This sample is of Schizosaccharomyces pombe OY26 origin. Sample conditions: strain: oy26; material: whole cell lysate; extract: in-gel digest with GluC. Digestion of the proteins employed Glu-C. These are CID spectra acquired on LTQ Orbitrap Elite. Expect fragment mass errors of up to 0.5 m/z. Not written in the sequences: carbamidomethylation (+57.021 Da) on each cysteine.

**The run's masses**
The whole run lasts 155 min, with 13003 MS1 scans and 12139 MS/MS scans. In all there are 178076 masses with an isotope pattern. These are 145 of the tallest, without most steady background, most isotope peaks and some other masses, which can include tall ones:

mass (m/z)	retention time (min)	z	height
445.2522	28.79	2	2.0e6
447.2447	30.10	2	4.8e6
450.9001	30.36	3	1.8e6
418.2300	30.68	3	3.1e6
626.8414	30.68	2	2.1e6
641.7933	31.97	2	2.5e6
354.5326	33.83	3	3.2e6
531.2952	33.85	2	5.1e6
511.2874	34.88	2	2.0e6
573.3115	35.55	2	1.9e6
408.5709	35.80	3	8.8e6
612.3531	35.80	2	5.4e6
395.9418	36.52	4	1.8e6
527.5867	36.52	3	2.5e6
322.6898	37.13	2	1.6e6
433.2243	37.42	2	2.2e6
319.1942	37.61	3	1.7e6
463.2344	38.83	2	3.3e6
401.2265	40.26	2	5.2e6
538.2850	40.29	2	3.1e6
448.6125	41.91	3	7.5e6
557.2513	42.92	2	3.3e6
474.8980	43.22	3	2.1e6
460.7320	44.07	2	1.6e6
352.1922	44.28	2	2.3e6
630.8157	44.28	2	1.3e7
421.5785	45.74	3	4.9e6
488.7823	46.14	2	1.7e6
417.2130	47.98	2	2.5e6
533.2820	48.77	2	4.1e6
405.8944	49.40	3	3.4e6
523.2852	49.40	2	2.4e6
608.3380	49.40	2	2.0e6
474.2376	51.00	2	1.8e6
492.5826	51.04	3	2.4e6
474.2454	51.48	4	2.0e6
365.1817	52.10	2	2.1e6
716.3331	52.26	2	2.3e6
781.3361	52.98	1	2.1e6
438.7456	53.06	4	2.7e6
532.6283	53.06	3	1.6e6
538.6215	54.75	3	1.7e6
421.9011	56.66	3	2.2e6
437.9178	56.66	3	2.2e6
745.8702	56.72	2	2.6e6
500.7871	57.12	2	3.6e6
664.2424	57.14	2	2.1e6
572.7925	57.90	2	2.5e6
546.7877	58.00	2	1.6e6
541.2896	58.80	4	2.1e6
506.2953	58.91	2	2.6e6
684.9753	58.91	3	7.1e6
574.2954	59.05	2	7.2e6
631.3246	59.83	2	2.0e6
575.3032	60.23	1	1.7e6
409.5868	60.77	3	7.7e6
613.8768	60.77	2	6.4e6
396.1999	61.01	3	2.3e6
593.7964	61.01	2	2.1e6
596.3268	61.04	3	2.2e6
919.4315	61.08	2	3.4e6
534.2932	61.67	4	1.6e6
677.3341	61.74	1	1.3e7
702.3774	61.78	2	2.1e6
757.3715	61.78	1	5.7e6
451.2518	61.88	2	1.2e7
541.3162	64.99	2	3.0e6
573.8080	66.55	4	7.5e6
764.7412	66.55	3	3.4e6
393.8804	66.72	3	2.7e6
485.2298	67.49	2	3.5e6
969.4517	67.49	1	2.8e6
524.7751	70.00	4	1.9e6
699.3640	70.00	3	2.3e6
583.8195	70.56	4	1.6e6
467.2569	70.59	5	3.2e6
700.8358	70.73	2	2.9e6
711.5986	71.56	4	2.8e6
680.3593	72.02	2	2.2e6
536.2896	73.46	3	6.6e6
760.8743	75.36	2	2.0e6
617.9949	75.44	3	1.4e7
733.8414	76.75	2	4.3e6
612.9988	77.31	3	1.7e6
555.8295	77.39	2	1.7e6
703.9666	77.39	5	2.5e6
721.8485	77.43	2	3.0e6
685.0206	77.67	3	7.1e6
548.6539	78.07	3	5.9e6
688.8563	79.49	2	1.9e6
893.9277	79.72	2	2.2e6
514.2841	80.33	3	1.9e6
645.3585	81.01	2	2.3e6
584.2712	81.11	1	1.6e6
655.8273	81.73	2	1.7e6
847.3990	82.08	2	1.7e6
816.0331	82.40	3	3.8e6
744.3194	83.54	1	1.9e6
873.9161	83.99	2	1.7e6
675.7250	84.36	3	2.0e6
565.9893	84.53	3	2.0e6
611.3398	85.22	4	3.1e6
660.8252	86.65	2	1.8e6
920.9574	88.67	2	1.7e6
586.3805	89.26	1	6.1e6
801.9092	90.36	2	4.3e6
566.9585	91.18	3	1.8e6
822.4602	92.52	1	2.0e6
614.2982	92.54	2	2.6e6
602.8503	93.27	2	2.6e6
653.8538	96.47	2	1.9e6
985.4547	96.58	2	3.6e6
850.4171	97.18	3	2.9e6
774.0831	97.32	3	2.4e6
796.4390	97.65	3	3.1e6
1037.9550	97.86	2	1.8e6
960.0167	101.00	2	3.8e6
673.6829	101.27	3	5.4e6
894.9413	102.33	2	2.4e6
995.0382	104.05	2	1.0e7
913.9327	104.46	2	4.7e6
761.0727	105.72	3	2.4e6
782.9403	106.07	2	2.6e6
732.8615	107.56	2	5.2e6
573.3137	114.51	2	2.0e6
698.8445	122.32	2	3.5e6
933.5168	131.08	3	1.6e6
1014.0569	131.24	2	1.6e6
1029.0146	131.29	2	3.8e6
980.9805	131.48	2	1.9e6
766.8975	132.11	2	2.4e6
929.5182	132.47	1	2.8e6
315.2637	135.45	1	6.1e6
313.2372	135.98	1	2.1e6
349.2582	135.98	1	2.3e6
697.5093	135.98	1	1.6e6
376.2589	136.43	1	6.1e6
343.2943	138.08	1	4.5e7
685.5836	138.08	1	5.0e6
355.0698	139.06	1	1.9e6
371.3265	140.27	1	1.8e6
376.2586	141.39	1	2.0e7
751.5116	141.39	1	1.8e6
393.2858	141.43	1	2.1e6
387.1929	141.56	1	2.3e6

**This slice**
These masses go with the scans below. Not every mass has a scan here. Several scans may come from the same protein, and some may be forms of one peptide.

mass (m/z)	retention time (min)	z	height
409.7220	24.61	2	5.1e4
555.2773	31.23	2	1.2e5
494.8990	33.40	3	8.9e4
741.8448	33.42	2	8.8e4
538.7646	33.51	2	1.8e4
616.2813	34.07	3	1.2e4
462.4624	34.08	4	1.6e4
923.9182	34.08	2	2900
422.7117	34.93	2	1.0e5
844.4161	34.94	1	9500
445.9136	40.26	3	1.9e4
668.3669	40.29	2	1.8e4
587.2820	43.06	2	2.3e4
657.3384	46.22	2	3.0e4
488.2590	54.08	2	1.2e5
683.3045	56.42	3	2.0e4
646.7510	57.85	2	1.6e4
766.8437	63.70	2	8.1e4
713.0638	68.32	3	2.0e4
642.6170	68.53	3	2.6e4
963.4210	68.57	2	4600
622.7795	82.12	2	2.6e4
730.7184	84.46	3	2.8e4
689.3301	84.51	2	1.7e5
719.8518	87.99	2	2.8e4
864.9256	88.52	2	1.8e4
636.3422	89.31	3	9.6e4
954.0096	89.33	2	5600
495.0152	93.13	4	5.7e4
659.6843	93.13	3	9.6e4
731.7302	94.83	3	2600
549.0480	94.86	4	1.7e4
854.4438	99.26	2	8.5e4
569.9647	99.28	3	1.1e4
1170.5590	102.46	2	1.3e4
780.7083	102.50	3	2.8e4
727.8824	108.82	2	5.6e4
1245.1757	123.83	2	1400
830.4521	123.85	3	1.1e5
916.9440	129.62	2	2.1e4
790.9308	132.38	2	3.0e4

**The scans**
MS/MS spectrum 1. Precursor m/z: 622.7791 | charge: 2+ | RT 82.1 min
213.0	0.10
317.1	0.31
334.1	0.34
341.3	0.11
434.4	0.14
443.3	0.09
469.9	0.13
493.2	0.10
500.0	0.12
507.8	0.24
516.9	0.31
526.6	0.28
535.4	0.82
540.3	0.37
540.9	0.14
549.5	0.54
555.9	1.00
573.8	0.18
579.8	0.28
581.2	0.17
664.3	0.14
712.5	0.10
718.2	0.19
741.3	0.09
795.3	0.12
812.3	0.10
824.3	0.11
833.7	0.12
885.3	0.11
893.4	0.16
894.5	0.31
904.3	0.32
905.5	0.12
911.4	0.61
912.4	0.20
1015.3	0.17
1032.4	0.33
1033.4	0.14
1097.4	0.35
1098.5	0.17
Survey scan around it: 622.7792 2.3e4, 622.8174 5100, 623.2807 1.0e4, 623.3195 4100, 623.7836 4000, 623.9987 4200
ID: VLQWHCSWE
Assignment confidence: 0.99
Explained peaks: 334.1: y2, 581.2: y4, 718.2: y5, 904.3: y6, 1032.4: y7, 516.9: y7²⁺, 213.0: b2, 341.3: b3, 664.3: b5, 824.3: b6, 911.4: b7, 1097.4: b8, 549.5: b8²⁺, 1015.3: y7-NH3, 507.8: y7-H2O²⁺, 893.4: b7-H2O, 905.5: y6+i, 912.4: b7+i, 1033.4: y7+i, 1098.5: b8+i

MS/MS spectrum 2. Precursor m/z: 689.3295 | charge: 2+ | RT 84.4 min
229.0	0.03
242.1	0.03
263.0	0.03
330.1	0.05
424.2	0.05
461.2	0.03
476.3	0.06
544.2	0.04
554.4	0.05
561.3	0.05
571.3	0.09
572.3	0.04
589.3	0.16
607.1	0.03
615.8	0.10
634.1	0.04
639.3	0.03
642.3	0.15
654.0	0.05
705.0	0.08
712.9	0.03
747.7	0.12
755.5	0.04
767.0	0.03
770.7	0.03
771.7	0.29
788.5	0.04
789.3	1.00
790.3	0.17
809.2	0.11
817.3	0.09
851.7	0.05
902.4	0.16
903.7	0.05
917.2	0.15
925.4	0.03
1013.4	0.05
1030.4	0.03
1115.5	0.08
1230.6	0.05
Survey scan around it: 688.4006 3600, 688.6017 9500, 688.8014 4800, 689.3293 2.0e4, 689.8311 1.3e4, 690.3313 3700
ID: FSIQIPDKDADE
Assignment confidence: 0.99
Explained peaks: 263.0: y2, 789.3: y7, 902.4: y8, 1030.4: y9, 476.3: b4, 589.3: b5, 1115.5: b10, 1013.4: y9-NH3, 330.1: b3-H2O, 571.3: b5-H2O, 561.3: a5, 615.8: y11²⁺ or b11²⁺, 790.3: y7+i

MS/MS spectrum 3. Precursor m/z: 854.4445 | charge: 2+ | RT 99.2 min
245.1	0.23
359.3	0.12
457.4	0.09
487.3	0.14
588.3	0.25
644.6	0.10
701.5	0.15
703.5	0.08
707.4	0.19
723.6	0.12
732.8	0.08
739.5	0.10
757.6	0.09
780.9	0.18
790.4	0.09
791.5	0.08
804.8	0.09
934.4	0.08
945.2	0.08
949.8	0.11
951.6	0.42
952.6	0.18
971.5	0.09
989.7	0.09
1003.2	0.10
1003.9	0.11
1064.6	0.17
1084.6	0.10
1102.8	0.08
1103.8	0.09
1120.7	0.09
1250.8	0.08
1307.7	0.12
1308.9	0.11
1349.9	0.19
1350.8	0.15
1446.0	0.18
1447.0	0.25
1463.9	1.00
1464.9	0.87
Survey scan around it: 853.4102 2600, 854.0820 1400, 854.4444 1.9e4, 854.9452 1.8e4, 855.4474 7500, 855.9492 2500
ID: ITSVGDAISYITKNPE
Assignment confidence: 0.99
Explained peaks: 245.1: y2, 359.3: y3, 487.3: y4, 588.3: y5, 701.5: y6, 951.6: y8, 1064.6: y9, 1250.8: y11, 1307.7: y12, 757.6: b8, 1120.7: b11, 1349.9: b13, 1463.9: b14, 732.8: b14²⁺, 934.4: y8-NH3, 739.5: b8-H2O, 952.6: y8+i, 1308.9: y12+i, 1350.8: b13+i, 1464.9: b14+i

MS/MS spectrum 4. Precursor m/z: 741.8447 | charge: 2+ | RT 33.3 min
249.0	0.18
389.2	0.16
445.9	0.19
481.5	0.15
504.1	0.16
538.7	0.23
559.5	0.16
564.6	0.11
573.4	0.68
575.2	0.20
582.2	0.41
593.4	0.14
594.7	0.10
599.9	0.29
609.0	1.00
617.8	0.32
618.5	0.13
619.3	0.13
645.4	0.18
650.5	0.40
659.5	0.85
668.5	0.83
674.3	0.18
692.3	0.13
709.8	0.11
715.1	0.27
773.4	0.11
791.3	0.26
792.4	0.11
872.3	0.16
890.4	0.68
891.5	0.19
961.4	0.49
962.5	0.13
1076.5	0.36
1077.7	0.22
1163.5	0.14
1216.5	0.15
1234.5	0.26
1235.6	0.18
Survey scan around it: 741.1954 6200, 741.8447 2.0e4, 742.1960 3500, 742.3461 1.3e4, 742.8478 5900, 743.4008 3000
ID: VSHTHTQVADSATE
Assignment confidence: 0.99
Explained peaks: 249.0: y2, 791.3: b7, 890.4: b8, 961.4: b9, 1076.5: b10, 538.7: b10²⁺, 1163.5: b11, 582.2: b11²⁺, 1234.5: b12, 617.8: b12²⁺, 668.5: b13²⁺, 504.1: y5-H2O, 575.2: y6-H2O, 674.3: y7-H2O, 645.4: b6-H2O, 773.4: b7-H2O, 872.3: b8-H2O, 1216.5: b12-H2O, 692.3: y7 or y13²⁺, 792.4: b7+i, 891.5: b8+i, 962.5: b9+i, 1077.7: b10+i, 1235.6: b12+i

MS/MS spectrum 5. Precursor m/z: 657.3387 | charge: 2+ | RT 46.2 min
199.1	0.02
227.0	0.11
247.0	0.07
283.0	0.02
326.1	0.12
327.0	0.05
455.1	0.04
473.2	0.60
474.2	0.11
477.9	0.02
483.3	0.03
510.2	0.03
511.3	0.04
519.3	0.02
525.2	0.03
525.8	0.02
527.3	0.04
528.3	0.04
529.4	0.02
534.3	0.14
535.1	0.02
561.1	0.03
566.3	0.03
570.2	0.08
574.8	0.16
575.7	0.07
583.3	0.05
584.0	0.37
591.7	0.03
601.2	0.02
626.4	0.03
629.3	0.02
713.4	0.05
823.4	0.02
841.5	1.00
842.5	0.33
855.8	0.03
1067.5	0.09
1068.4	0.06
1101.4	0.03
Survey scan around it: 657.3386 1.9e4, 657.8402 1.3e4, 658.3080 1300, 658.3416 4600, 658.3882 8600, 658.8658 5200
ID: IVERQSQPEVE
Assignment confidence: 0.99
Explained peaks: 247.0: y2, 473.2: y4, 601.2: y5, 1101.4: y9, 626.4: b5, 713.4: b6, 841.5: b7, 1067.5: b9, 534.3: b9²⁺, 584.0: b10²⁺, 455.1: y4-H2O, 583.3: y5-H2O, 823.4: b7-H2O, 574.8: b10-H2O²⁺, 474.2: y4+i, 842.5: b7+i, 1068.4: b9+i

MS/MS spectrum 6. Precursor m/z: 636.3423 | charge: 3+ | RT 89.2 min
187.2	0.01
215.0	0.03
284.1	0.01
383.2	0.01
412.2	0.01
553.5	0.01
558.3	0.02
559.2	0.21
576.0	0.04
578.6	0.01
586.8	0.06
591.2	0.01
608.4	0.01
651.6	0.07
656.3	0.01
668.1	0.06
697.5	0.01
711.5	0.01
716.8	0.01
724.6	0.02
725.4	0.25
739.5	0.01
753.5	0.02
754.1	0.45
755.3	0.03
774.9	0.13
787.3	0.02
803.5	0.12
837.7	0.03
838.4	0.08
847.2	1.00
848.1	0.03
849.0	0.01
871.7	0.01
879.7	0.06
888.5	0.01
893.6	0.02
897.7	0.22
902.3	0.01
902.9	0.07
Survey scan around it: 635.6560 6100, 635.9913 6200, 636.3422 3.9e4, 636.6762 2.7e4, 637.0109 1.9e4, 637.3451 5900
ID: ITSVGDAISYITKNPEAK
Assignment confidence: 0.99
Explained peaks: 558.3: y5, 576.0: y10²⁺, 725.4: y13²⁺, 754.1: y14²⁺, 803.5: y15²⁺, 847.2: y16²⁺, 897.7: y17²⁺, 215.0: b2, 559.2: y16-H2O³⁺, 838.4: y16-NH3²⁺ or y16-H2O²⁺

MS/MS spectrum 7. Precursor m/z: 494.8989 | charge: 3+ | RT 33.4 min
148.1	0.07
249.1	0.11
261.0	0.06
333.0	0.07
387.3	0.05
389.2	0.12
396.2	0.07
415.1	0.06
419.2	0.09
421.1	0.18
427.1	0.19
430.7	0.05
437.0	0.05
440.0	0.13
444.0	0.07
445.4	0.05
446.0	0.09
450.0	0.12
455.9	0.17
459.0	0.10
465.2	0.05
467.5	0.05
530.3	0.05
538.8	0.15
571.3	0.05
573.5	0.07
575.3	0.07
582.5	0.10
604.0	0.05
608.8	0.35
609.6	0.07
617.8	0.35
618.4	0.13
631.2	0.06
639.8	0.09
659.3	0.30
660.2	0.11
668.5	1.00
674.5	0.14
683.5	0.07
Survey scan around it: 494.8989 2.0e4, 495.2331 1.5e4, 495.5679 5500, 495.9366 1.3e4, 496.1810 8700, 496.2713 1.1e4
Same neutral mass as scan 4, in a different charge state and at about the same time. Shared peaks include that scan's b10²⁺, b11²⁺, b12²⁺, b13²⁺ and y2.
ID: VSHTHTQVADSATE
Assignment confidence: 0.90
Explained peaks: 148.1: y1, 249.1: y2, 396.2: b7²⁺, 538.8: b10²⁺, 582.5: b11²⁺, 617.8: b12²⁺, 668.5: b13²⁺, 389.2: y4-H2O, 575.3: y6-H2O, 639.8: y12-H2O²⁺, 608.8: b12-H2O²⁺, 659.3: b13-H2O²⁺, 446.0: b8²⁺ or b13³⁺

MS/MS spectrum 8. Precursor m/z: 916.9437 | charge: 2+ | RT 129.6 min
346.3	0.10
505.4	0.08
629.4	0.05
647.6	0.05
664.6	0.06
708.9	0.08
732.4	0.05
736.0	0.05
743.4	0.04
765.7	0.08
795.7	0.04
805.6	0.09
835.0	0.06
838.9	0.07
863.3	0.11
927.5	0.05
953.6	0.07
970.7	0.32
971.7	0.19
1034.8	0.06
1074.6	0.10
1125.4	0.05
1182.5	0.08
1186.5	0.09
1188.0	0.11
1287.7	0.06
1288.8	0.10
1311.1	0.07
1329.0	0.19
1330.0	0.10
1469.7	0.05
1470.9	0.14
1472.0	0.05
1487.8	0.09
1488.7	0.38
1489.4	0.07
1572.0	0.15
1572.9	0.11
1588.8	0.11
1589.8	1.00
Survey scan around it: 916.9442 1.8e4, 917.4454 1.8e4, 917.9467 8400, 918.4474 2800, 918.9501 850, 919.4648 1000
ID: EDFIENDPIITSLTPE
Assignment confidence: 0.90
Explained peaks: 346.3: y3, 647.6: y6, 970.7: y9, 1329.0: y12, 505.4: b4, 863.3: b7, 1186.5: b10, 1287.7: b11, 1487.8: b13, 629.4: y6-H2O, 1469.7: b13-H2O, 1470.9: b13-NH3, 1572.0: y14-NH3 or b14-NH3, 1588.8: y14 or b14, 971.7: y9+i, 1330.0: y12+i, 1472.0: b13-NH3+i

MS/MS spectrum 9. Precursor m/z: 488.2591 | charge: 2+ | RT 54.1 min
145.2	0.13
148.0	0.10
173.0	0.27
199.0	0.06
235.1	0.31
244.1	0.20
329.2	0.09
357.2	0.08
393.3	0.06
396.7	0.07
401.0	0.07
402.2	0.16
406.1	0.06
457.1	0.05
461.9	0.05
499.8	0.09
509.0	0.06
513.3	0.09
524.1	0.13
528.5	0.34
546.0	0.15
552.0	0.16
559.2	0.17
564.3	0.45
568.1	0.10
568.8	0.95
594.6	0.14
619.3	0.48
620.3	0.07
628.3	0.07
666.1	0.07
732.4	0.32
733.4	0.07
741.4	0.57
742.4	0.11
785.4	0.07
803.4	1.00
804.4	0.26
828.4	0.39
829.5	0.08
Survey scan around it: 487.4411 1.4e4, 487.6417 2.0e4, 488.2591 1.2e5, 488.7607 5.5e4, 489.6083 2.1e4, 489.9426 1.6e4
ID: TAAIRDLSE
Assignment confidence: 0.99
Explained peaks: 148.0: y1, 235.1: y2, 619.3: y5, 732.4: y6, 803.4: y7, 402.2: y7²⁺, 173.0: b2, 244.1: b3, 357.2: b4, 513.3: b5, 628.3: b6, 741.4: b7, 828.4: b8, 785.4: y7-H2O, 393.3: y7-H2O²⁺, 145.2: a2, 329.2: a4, 620.3: y5+i, 733.4: y6+i, 742.4: b7+i, 804.4: y7+i, 829.5: b8+i

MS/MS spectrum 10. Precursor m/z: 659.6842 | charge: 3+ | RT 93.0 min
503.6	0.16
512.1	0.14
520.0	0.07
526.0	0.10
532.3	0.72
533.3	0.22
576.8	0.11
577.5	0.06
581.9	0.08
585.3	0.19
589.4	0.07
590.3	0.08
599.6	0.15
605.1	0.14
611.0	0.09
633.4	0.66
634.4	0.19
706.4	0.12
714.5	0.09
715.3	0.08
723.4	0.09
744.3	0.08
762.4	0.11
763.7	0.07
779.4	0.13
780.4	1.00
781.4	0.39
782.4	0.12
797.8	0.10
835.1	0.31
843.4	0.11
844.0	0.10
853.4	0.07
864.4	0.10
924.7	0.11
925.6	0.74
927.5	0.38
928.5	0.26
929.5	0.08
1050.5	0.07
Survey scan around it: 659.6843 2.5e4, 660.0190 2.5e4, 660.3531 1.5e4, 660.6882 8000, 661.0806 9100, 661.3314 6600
ID: KYQTGKSAWFFTPLRF
Assignment confidence: 0.99
Explained peaks: 532.3: y4, 633.4: y5, 780.4: y6, 927.5: y7, 779.4: y13²⁺, 520.0: y13³⁺, 843.4: y14²⁺, 706.4: b6, 864.4: b8, 1050.5: b9, 526.0: b9²⁺, 599.6: b10²⁺, 723.4: b12²⁺, 762.4: y6-H2O, 590.3: b10-H2O²⁺, 714.5: b12-H2O²⁺, 533.3: y4+i, 634.4: y5+i, 781.4: y6+i, 928.5: y7+i

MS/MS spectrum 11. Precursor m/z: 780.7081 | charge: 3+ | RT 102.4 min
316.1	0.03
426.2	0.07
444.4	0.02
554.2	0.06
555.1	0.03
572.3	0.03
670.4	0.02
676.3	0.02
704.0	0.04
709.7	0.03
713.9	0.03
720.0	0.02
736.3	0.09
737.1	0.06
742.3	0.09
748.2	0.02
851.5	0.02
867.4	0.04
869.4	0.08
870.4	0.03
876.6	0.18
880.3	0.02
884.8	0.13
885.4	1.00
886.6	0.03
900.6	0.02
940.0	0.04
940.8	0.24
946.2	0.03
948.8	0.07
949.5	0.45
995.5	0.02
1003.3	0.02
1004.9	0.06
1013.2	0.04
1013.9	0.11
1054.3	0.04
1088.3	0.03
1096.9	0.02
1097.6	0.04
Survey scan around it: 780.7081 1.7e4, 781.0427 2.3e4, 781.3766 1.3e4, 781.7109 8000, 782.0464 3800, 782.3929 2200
ID: (+42.01)-GDTQQPTVLDRFAPHALDTSE
Assignment confidence: 0.90
Explained peaks: 885.4: y16²⁺, 1013.2: y18²⁺, 316.1: b3, 572.3: b5, 1097.6: b10, 940.8: y17-NH3²⁺, 426.2: b4-H2O, 554.2: b5-H2O, 736.3: y13²⁺ or b13²⁺, 742.3: a7 or y20-NH3³⁺, 555.1: b5-H2O+i

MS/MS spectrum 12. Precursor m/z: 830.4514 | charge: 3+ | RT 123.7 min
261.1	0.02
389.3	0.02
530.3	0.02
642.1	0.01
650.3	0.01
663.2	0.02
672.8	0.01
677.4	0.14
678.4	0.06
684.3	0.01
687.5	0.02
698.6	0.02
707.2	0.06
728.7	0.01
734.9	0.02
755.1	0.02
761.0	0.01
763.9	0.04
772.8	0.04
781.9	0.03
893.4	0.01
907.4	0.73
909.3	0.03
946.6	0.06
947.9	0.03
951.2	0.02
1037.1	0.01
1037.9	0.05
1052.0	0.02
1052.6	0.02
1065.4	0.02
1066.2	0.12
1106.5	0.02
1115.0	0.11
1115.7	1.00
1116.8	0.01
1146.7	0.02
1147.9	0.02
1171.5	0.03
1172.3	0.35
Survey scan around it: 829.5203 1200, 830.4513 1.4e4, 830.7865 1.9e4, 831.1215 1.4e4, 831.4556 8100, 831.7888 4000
ID: LTATPDRVDNFLSLLRPYGVLE
Assignment confidence: 0.99
Explained peaks: 261.1: y2, 677.4: y6, 530.3: y9²⁺, 1146.7: y10, 772.8: b14²⁺, 907.4: b16²⁺, 1115.0: b20²⁺, 678.4: y6+i, 1147.9: y10+i

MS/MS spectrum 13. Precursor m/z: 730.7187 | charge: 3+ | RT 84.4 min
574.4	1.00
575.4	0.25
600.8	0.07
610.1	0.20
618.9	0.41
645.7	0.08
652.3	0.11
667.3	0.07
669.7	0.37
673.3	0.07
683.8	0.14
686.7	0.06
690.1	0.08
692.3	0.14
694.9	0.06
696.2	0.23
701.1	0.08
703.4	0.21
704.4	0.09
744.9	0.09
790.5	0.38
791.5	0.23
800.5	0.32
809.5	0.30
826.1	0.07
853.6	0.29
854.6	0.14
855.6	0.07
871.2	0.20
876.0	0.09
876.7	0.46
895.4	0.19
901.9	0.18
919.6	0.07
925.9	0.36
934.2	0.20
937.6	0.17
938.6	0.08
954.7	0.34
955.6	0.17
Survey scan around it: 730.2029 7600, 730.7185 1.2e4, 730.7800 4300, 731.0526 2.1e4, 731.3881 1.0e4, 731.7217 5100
ID: LDNLKGLVTPTTFSEPSQRS
Assignment confidence: 0.90
Explained peaks: 574.4: y5, 703.4: y6, 790.5: y7, 937.6: y8, 618.9: y11²⁺, 669.7: y12²⁺, 853.6: b8, 954.7: b9, 701.1: b13²⁺, 919.6: y8-H2O, 575.4: y5+i, 704.4: y6+i, 791.5: y7+i, 854.6: b8+i, 938.6: y8+i, 955.6: b9+i

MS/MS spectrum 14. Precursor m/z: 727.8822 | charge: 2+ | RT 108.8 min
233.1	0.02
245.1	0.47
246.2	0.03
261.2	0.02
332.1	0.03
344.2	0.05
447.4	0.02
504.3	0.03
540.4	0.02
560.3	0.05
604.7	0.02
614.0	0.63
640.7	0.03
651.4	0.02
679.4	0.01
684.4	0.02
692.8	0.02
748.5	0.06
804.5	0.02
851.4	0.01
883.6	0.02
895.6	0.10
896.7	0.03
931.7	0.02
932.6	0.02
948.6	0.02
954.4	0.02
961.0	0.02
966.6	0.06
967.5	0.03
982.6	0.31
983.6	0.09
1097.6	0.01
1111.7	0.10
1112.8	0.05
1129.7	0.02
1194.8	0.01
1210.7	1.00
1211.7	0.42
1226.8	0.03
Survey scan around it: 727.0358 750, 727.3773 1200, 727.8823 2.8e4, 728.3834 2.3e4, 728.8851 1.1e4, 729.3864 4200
ID: LDPYAFKLYVPE
Assignment confidence: 0.99
Explained peaks: 245.1: y2, 344.2: y3, 748.5: y6, 895.6: y7, 966.6: y8, 1226.8: y10, 614.0: y10²⁺, 560.3: b5, 1111.7: b9, 1210.7: b10, 931.7: b8-NH3, 896.7: y7+i, 967.5: y8+i, 1112.8: b9+i, 1211.7: b10+i

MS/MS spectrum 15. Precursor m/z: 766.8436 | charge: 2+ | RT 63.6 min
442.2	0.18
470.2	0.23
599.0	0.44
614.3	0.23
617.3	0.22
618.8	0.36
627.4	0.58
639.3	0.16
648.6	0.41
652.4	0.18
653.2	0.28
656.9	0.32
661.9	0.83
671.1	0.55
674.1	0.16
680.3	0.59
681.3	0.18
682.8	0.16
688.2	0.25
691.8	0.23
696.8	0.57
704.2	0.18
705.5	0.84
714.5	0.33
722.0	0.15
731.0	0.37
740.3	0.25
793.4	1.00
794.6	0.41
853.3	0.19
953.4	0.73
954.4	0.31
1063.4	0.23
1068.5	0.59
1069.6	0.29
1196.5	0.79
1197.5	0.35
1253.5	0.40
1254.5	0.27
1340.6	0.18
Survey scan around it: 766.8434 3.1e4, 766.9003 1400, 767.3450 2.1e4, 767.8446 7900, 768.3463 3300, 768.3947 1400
ID: FANHPLLCDQGSSS
Assignment confidence: 0.99
Explained peaks: 740.3: y7, 853.3: y8, 1063.4: y10, 470.2: b4, 680.3: b6, 793.4: b7, 953.4: b8, 1068.5: b9, 1196.5: b10, 599.0: b10²⁺, 1253.5: b11, 627.4: b11²⁺, 1340.6: b12, 714.5: b13²⁺, 442.2: a4, 652.4: a6, 681.3: b6+i, 794.6: b7+i, 954.4: b8+i, 1069.6: b9+i, 1197.5: b10+i, 1254.5: b11+i

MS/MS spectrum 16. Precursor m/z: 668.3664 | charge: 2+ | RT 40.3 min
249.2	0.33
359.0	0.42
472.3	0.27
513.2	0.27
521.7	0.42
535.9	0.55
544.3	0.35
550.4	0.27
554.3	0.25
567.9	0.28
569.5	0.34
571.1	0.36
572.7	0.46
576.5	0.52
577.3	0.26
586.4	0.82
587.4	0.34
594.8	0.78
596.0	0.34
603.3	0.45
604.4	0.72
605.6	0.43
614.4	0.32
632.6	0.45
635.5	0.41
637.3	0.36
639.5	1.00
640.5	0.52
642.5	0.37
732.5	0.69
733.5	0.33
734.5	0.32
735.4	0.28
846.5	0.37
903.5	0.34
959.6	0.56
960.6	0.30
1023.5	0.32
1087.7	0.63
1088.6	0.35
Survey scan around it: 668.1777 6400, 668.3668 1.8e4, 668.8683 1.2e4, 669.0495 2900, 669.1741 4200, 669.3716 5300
ID: LAKKYQNLQTE
Assignment confidence: 0.99
Explained peaks: 249.2: y2, 1023.5: y8, 576.5: y9²⁺, 846.5: b7, 959.6: b8, 1087.7: b9, 472.3: y4-H2O, 604.4: y5 or b5, 732.5: y6 or b6, 960.6: b8+i, 1088.6: b9+i

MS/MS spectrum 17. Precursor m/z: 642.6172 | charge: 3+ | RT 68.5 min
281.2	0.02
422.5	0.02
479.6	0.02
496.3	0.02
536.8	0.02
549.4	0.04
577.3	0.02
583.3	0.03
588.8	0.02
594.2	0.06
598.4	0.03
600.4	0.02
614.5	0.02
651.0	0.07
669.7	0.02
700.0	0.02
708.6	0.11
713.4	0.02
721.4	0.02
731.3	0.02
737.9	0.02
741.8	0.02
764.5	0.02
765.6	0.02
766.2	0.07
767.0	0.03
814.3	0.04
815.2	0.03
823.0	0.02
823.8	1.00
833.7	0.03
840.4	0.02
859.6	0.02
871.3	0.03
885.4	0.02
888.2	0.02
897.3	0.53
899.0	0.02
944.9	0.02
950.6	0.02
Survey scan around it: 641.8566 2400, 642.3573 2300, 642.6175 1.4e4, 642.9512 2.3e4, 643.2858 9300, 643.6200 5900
ID: LGKRDSSVNDDLDDDFD
Assignment confidence: 0.99
Explained peaks: 422.5: b8²⁺, 536.8: b10²⁺, 594.2: b11²⁺, 651.0: b12²⁺, 708.6: b13²⁺, 766.2: b14²⁺, 823.8: b15²⁺, 897.3: b16²⁺

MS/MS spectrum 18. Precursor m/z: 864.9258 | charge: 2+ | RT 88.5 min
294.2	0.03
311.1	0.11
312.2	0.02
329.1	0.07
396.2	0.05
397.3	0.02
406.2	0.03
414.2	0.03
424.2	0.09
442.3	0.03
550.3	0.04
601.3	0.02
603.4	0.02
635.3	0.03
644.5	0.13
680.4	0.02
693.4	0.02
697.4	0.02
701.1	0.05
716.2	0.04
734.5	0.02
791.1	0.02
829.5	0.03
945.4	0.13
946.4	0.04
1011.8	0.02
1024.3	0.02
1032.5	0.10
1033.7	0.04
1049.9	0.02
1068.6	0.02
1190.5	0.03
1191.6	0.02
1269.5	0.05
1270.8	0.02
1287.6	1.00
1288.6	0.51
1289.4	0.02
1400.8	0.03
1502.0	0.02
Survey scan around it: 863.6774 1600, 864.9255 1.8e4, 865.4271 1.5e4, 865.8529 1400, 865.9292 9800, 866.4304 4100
ID: LNTIPSASPFIDHTSE
Assignment confidence: 0.99
Explained peaks: 945.4: y8, 1032.5: y9, 1190.5: y11, 1287.6: y12, 644.5: y12²⁺, 1400.8: y13, 329.1: b3, 442.3: b4, 697.4: b7, 1269.5: y12-H2O, 635.3: y12-H2O²⁺, 311.1: b3-H2O, 424.2: b4-H2O, 680.4: b7-NH3, 414.2: a4, 946.4: y8+i, 1033.7: y9+i, 1191.6: y11+i, 1288.6: y12+i

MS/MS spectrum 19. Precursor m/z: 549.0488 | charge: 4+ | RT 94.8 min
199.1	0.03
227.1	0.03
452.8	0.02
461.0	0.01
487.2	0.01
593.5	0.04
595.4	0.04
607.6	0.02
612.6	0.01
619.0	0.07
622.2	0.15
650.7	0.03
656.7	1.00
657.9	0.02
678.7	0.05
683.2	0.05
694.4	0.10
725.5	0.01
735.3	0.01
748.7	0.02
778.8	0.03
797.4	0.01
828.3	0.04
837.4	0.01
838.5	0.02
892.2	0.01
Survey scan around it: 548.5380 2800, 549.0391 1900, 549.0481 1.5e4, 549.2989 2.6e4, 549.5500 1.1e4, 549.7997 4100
ID: LLLAKVSLLGPDHFQEHFE
Assignment confidence: 0.99
Explained peaks: 593.5: y9²⁺, 622.2: y10²⁺, 678.7: y11²⁺, 778.8: y13²⁺, 828.3: y14²⁺, 619.0: y16³⁺, 656.7: y17³⁺, 694.4: y18³⁺, 227.1: b2, 199.1: a2

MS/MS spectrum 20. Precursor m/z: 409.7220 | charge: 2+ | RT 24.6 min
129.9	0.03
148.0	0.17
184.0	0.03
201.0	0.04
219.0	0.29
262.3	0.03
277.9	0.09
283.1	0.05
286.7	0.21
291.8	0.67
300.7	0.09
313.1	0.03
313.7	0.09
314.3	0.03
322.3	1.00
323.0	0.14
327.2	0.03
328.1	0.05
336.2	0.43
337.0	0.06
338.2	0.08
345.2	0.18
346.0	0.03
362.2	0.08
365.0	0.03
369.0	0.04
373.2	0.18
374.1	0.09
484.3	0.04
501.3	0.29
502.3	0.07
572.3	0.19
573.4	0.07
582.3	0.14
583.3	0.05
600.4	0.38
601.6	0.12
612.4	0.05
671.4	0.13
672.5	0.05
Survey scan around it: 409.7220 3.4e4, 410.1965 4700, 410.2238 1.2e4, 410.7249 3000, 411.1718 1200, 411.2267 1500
ID: RSEKVAE
Assignment confidence: 0.99
Explained peaks: 148.0: y1, 219.0: y2, 373.2: b3, 501.3: b4, 600.4: b5, 300.7: b5²⁺, 671.4: b6, 336.2: b6²⁺, 201.0: y2-H2O, 484.3: b4-NH3, 582.3: b5-H2O, 291.8: b5-H2O²⁺, 345.2: a3, 572.3: a5, 502.3: b4+i, 672.5: b6+i

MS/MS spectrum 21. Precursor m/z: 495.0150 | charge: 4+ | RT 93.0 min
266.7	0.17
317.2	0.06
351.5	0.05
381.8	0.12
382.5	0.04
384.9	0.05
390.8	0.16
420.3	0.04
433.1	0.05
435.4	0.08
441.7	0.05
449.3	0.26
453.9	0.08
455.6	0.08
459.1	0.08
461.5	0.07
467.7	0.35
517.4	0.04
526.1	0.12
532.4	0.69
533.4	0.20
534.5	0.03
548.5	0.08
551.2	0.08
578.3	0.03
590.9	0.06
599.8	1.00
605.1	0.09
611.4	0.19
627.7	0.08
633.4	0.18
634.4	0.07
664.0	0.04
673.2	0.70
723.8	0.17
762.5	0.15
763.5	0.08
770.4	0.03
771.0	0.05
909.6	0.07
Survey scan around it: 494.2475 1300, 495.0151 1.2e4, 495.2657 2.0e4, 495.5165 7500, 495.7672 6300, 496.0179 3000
Same neutral mass as scan 10, in a different charge state and at about the same time. Recurring here: that scan's b9²⁺, b10²⁺, b12²⁺, y4 and y5.
ID: KYQTGKSAWFFTPLRF
Assignment confidence: 0.99
Explained peaks: 435.4: y3, 532.4: y4, 266.7: y4²⁺, 633.4: y5, 317.2: y5²⁺, 390.8: y6²⁺, 467.7: y11³⁺, 420.3: b3, 578.3: b5, 433.1: b8²⁺, 526.1: b9²⁺, 599.8: b10²⁺, 673.2: b11²⁺, 449.3: b11³⁺, 723.8: b12²⁺, 605.1: b15³⁺, 762.5: y6-H2O, 909.6: y7-H2O, 548.5: y8-H2O²⁺, 664.0: b11-H2O²⁺, 533.4: y4+i, 634.4: y5+i

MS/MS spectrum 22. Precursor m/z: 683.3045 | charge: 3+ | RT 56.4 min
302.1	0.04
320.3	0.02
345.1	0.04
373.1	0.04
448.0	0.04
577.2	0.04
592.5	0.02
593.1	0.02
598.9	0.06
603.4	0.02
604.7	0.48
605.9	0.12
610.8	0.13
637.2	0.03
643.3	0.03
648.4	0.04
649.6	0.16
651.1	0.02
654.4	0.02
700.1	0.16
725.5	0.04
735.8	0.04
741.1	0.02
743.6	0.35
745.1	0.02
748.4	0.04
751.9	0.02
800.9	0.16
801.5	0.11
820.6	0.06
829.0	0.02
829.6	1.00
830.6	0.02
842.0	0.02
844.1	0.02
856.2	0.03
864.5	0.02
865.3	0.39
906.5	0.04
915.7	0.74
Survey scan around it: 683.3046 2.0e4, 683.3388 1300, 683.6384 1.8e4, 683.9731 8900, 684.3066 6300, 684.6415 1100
ID: SMTAGDSTSGGSDISRYRAE
Assignment confidence: 0.90
Explained peaks: 649.6: y12²⁺, 700.1: y13²⁺, 743.6: y14²⁺, 800.9: y15²⁺, 829.6: y16²⁺, 865.3: y17²⁺, 302.1: b3-H2O, 373.1: b4-H2O, 610.8: y18³⁺ or b18³⁺, 915.7: y18²⁺ or b18²⁺

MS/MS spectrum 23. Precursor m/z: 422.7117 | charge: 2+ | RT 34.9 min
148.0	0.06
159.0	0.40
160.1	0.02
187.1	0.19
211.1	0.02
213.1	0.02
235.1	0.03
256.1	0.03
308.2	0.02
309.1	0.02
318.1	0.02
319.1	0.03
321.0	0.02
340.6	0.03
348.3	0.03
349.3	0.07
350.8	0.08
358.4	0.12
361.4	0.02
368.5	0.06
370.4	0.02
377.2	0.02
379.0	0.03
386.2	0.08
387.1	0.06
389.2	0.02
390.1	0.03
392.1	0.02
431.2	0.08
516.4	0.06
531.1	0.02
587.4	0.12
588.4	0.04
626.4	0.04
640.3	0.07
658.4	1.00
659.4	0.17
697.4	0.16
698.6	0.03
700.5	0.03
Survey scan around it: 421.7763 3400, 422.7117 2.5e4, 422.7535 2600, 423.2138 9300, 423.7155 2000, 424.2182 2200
ID: SVARPDAE
Assignment confidence: 0.99
Explained peaks: 148.0: y1, 431.2: y4, 587.4: y5, 658.4: y6, 187.1: b2, 626.4: b6, 697.4: b7, 640.3: y6-H2O, 159.0: a2, 588.4: y5+i, 659.4: y6+i, 698.6: b7+i

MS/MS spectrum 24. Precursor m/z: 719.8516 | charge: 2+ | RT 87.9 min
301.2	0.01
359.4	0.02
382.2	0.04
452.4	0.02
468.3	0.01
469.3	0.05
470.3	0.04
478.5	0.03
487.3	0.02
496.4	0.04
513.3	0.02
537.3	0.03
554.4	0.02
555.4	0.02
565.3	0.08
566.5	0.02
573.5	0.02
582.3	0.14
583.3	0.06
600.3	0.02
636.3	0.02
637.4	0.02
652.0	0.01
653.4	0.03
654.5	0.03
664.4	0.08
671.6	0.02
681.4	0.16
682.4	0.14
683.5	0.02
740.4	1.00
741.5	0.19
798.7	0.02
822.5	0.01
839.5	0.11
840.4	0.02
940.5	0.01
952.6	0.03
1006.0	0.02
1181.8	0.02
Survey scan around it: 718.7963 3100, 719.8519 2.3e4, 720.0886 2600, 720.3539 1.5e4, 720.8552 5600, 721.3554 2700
ID: SVANDLVPFHPNE
Assignment confidence: 0.99
Explained peaks: 496.4: y4, 740.4: y6, 839.5: y7, 952.6: y8, 487.3: b5, 600.3: b6, 469.3: b5-H2O, 582.3: b6-H2O, 681.4: b7-H2O, 741.5: y6+i, 840.4: y7+i

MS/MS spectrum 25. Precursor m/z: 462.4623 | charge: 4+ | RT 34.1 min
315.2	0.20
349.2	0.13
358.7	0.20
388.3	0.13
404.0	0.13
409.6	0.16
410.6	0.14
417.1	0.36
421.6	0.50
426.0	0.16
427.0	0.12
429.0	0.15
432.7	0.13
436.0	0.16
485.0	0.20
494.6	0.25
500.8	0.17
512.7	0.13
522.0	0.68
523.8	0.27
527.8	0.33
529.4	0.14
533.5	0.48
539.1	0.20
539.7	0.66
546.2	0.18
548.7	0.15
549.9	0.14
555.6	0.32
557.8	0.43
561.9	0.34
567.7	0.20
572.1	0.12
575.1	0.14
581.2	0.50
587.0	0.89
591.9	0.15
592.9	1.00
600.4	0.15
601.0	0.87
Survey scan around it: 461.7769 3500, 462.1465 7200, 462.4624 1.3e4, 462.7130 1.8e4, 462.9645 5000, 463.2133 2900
ID: ACRTGTSAMTRAPHSNE
Assignment confidence: 0.99
Explained peaks: 349.2: y3, 522.0: y9²⁺, 601.0: y11²⁺, 592.9: y16³⁺, 546.2: b5

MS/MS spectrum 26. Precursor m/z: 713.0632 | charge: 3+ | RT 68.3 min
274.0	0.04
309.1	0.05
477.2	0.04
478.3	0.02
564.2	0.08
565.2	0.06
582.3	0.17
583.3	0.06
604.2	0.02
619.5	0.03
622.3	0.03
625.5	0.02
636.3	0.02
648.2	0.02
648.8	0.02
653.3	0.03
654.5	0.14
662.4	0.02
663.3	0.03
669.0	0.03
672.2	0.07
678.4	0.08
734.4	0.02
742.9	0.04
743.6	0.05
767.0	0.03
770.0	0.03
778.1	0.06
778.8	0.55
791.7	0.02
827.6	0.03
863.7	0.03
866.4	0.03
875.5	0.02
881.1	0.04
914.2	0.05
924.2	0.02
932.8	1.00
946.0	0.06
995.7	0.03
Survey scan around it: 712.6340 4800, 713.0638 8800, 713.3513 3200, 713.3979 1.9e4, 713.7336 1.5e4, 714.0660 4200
ID: FSKVKGAIIQAQAAAAPPNPAS
Assignment confidence: 0.90
Explained peaks: 274.0: y3, 582.3: y6, 653.3: y7, 866.4: y10, 995.7: y21²⁺, 742.9: b15²⁺, 778.8: b16²⁺, 875.5: b18²⁺, 932.8: b19²⁺, 654.5: b20³⁺, 678.4: b21³⁺, 564.2: y6-H2O, 583.3: y6+i

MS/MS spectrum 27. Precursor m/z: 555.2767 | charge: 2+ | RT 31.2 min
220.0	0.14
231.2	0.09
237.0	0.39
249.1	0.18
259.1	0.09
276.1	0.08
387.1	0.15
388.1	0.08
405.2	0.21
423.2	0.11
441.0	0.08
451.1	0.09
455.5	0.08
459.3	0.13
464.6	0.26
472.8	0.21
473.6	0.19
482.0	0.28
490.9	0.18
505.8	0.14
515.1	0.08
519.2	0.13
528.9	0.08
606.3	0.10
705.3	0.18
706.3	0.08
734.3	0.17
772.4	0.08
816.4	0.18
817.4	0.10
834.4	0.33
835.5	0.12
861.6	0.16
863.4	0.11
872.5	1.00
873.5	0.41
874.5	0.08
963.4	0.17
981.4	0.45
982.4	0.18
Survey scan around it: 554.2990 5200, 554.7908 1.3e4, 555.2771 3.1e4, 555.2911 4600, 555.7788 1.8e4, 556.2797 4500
ID: no confident match

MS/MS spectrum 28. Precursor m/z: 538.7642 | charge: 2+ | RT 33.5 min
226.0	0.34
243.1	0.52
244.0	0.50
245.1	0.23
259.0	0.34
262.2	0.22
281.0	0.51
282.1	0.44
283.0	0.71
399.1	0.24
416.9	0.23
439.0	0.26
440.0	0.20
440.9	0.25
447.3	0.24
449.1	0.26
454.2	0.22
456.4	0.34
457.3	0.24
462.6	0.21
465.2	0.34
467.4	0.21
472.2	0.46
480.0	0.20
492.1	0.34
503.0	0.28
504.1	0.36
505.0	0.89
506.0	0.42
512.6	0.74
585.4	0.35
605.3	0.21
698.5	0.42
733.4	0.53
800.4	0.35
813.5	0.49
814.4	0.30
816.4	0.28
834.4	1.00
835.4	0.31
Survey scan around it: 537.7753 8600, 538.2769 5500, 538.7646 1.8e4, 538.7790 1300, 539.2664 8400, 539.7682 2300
ID: NQTKISQEE
Assignment confidence: 0.99
Explained peaks: 492.1: y4, 605.3: y5, 733.4: y6, 834.4: y7, 243.1: b2, 472.2: b4, 585.4: b5, 800.4: b7, 816.4: y7-H2O, 454.2: b4-H2O, 835.4: y7+i

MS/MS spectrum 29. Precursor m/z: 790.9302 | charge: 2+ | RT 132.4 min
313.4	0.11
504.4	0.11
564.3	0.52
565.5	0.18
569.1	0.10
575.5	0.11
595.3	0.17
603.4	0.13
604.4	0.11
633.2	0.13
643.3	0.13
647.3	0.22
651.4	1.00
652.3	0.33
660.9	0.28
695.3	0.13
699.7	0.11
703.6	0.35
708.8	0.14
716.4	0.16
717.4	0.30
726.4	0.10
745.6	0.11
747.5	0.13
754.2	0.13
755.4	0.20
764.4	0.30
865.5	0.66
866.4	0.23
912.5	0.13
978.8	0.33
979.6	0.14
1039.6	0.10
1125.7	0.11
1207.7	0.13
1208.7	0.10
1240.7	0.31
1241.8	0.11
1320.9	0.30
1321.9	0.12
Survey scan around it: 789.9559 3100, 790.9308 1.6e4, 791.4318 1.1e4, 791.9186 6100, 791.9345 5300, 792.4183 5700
ID: no confident match

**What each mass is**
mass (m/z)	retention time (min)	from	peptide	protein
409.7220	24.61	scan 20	RSEKVAE	SPBC14C8.04
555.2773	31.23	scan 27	no label	-
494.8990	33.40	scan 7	VSHTHTQVADSATE	zhf1
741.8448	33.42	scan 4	VSHTHTQVADSATE	zhf1
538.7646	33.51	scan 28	NQTKISQEE	SPAC3A11.13
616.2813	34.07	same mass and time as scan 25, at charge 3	ACRTGTSAMTRAPHSNE	SPBC14C8.04
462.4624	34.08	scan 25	ACRTGTSAMTRAPHSNE	SPBC14C8.04
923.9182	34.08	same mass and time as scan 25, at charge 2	ACRTGTSAMTRAPHSNE	SPBC14C8.04
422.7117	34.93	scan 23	SVARPDAE	SPAC4H3.09
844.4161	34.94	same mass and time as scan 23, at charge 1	SVARPDAE	SPAC4H3.09
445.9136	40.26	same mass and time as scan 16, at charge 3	LAKKYQNLQTE	SPAC3A11.13
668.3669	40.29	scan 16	LAKKYQNLQTE	SPAC3A11.13
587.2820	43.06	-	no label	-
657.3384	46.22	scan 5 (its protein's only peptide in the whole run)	IVERQSQPEVE	arc4 (rests on one peptide)
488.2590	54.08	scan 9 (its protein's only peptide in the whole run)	TAAIRDLSE	rps2601 (or a close relative) (rests on one peptide)
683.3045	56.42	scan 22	SMTAGDSTSGGSDISRYRAE	ags1
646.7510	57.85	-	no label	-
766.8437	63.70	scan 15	FANHPLLCDQGSSS	zhf1
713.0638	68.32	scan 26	FSKVKGAIIQAQAAAAPPNPAS	SPAC3A11.13
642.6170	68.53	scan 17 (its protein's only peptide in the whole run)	LGKRDSSVNDDLDDDFD	SPBC2A9.09 (rests on one peptide)
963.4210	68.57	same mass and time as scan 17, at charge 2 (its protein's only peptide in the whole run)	LGKRDSSVNDDLDDDFD	SPBC2A9.09 (rests on one peptide)
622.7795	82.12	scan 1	VLQWHCSWE	ura2
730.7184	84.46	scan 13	LDNLKGLVTPTTFSEPSQRS	rpl2702
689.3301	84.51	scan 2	FSIQIPDKDADE	SPAC4H3.09
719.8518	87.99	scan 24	SVANDLVPFHPNE	ura2
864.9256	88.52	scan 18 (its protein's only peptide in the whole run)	LNTIPSASPFIDHTSE	SPAC607.07c (rests on one peptide)
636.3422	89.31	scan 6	ITSVGDAISYITKNPEAK	SPAC4H3.09
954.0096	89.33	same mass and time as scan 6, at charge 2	ITSVGDAISYITKNPEAK	SPAC4H3.09
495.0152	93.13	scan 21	KYQTGKSAWFFTPLRF	rpl2702
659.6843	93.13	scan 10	KYQTGKSAWFFTPLRF	rpl2702
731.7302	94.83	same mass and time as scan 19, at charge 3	LLLAKVSLLGPDHFQEHFE	SPBC14C8.04
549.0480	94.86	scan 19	LLLAKVSLLGPDHFQEHFE	SPBC14C8.04
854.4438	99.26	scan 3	ITSVGDAISYITKNPE	SPAC4H3.09
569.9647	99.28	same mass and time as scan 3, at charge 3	ITSVGDAISYITKNPE	SPAC4H3.09
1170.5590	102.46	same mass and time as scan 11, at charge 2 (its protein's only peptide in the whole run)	(+42.01)-GDTQQPTVLDRFAPHALDTSE	ofd1 (rests on one peptide)
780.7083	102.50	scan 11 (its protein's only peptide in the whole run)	(+42.01)-GDTQQPTVLDRFAPHALDTSE	ofd1 (rests on one peptide)
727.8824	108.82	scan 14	LDPYAFKLYVPE	ags1
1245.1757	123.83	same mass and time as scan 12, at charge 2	LTATPDRVDNFLSLLRPYGVLE	SPBC14C8.04
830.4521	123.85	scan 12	LTATPDRVDNFLSLLRPYGVLE	SPBC14C8.04
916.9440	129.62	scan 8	EDFIENDPIITSLTPE	ags1
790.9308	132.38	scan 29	no label	-

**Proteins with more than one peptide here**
- Scans 1 and 24: 2 peptides of Probable dihydroorotase (ura2, Q9UTI0). These scans cover residues 316-337 of its 337 residues.
- Scans 2, 3, 6 and 23: 4 peptides of Putative acyl carrier protein, mitochondrial (SPAC4H3.09, Q10217). These scans cover residues 29-36 and 83-112 of its 112 residues.
- Scans 4, 7 and 15: 2 peptides of Zinc homeostasis factor 1 (zhf1, O13918). These scans cover residues 176-189 and 374-387 of its 387 residues.
- Scans 8, 14 and 22: 3 peptides of Cell wall alpha-1,3-glucan synthase ags1 (ags1, Q9USK8). These scans cover residues 703-730 and 1713-1732 of its 2410 residues.
- Scans 10, 13 and 21: 2 peptides of Large ribosomal subunit protein eL27B (rpl2702, O74538). These scans cover residues 89-108 and 121-136 of its 136 residues.
- Scans 12, 19, 20 and 25: 4 peptides of Probable acetolactate synthase small subunit (SPBC14C8.04, O60086). These scans cover residues 154-179 and 232-270 of its 289 residues.
- Scans 16, 26 and 28: 3 peptides of Probable prefoldin subunit 6 (SPAC3A11.13, O14450). These scans cover residues 4-14 and 84-114 of its 114 residues.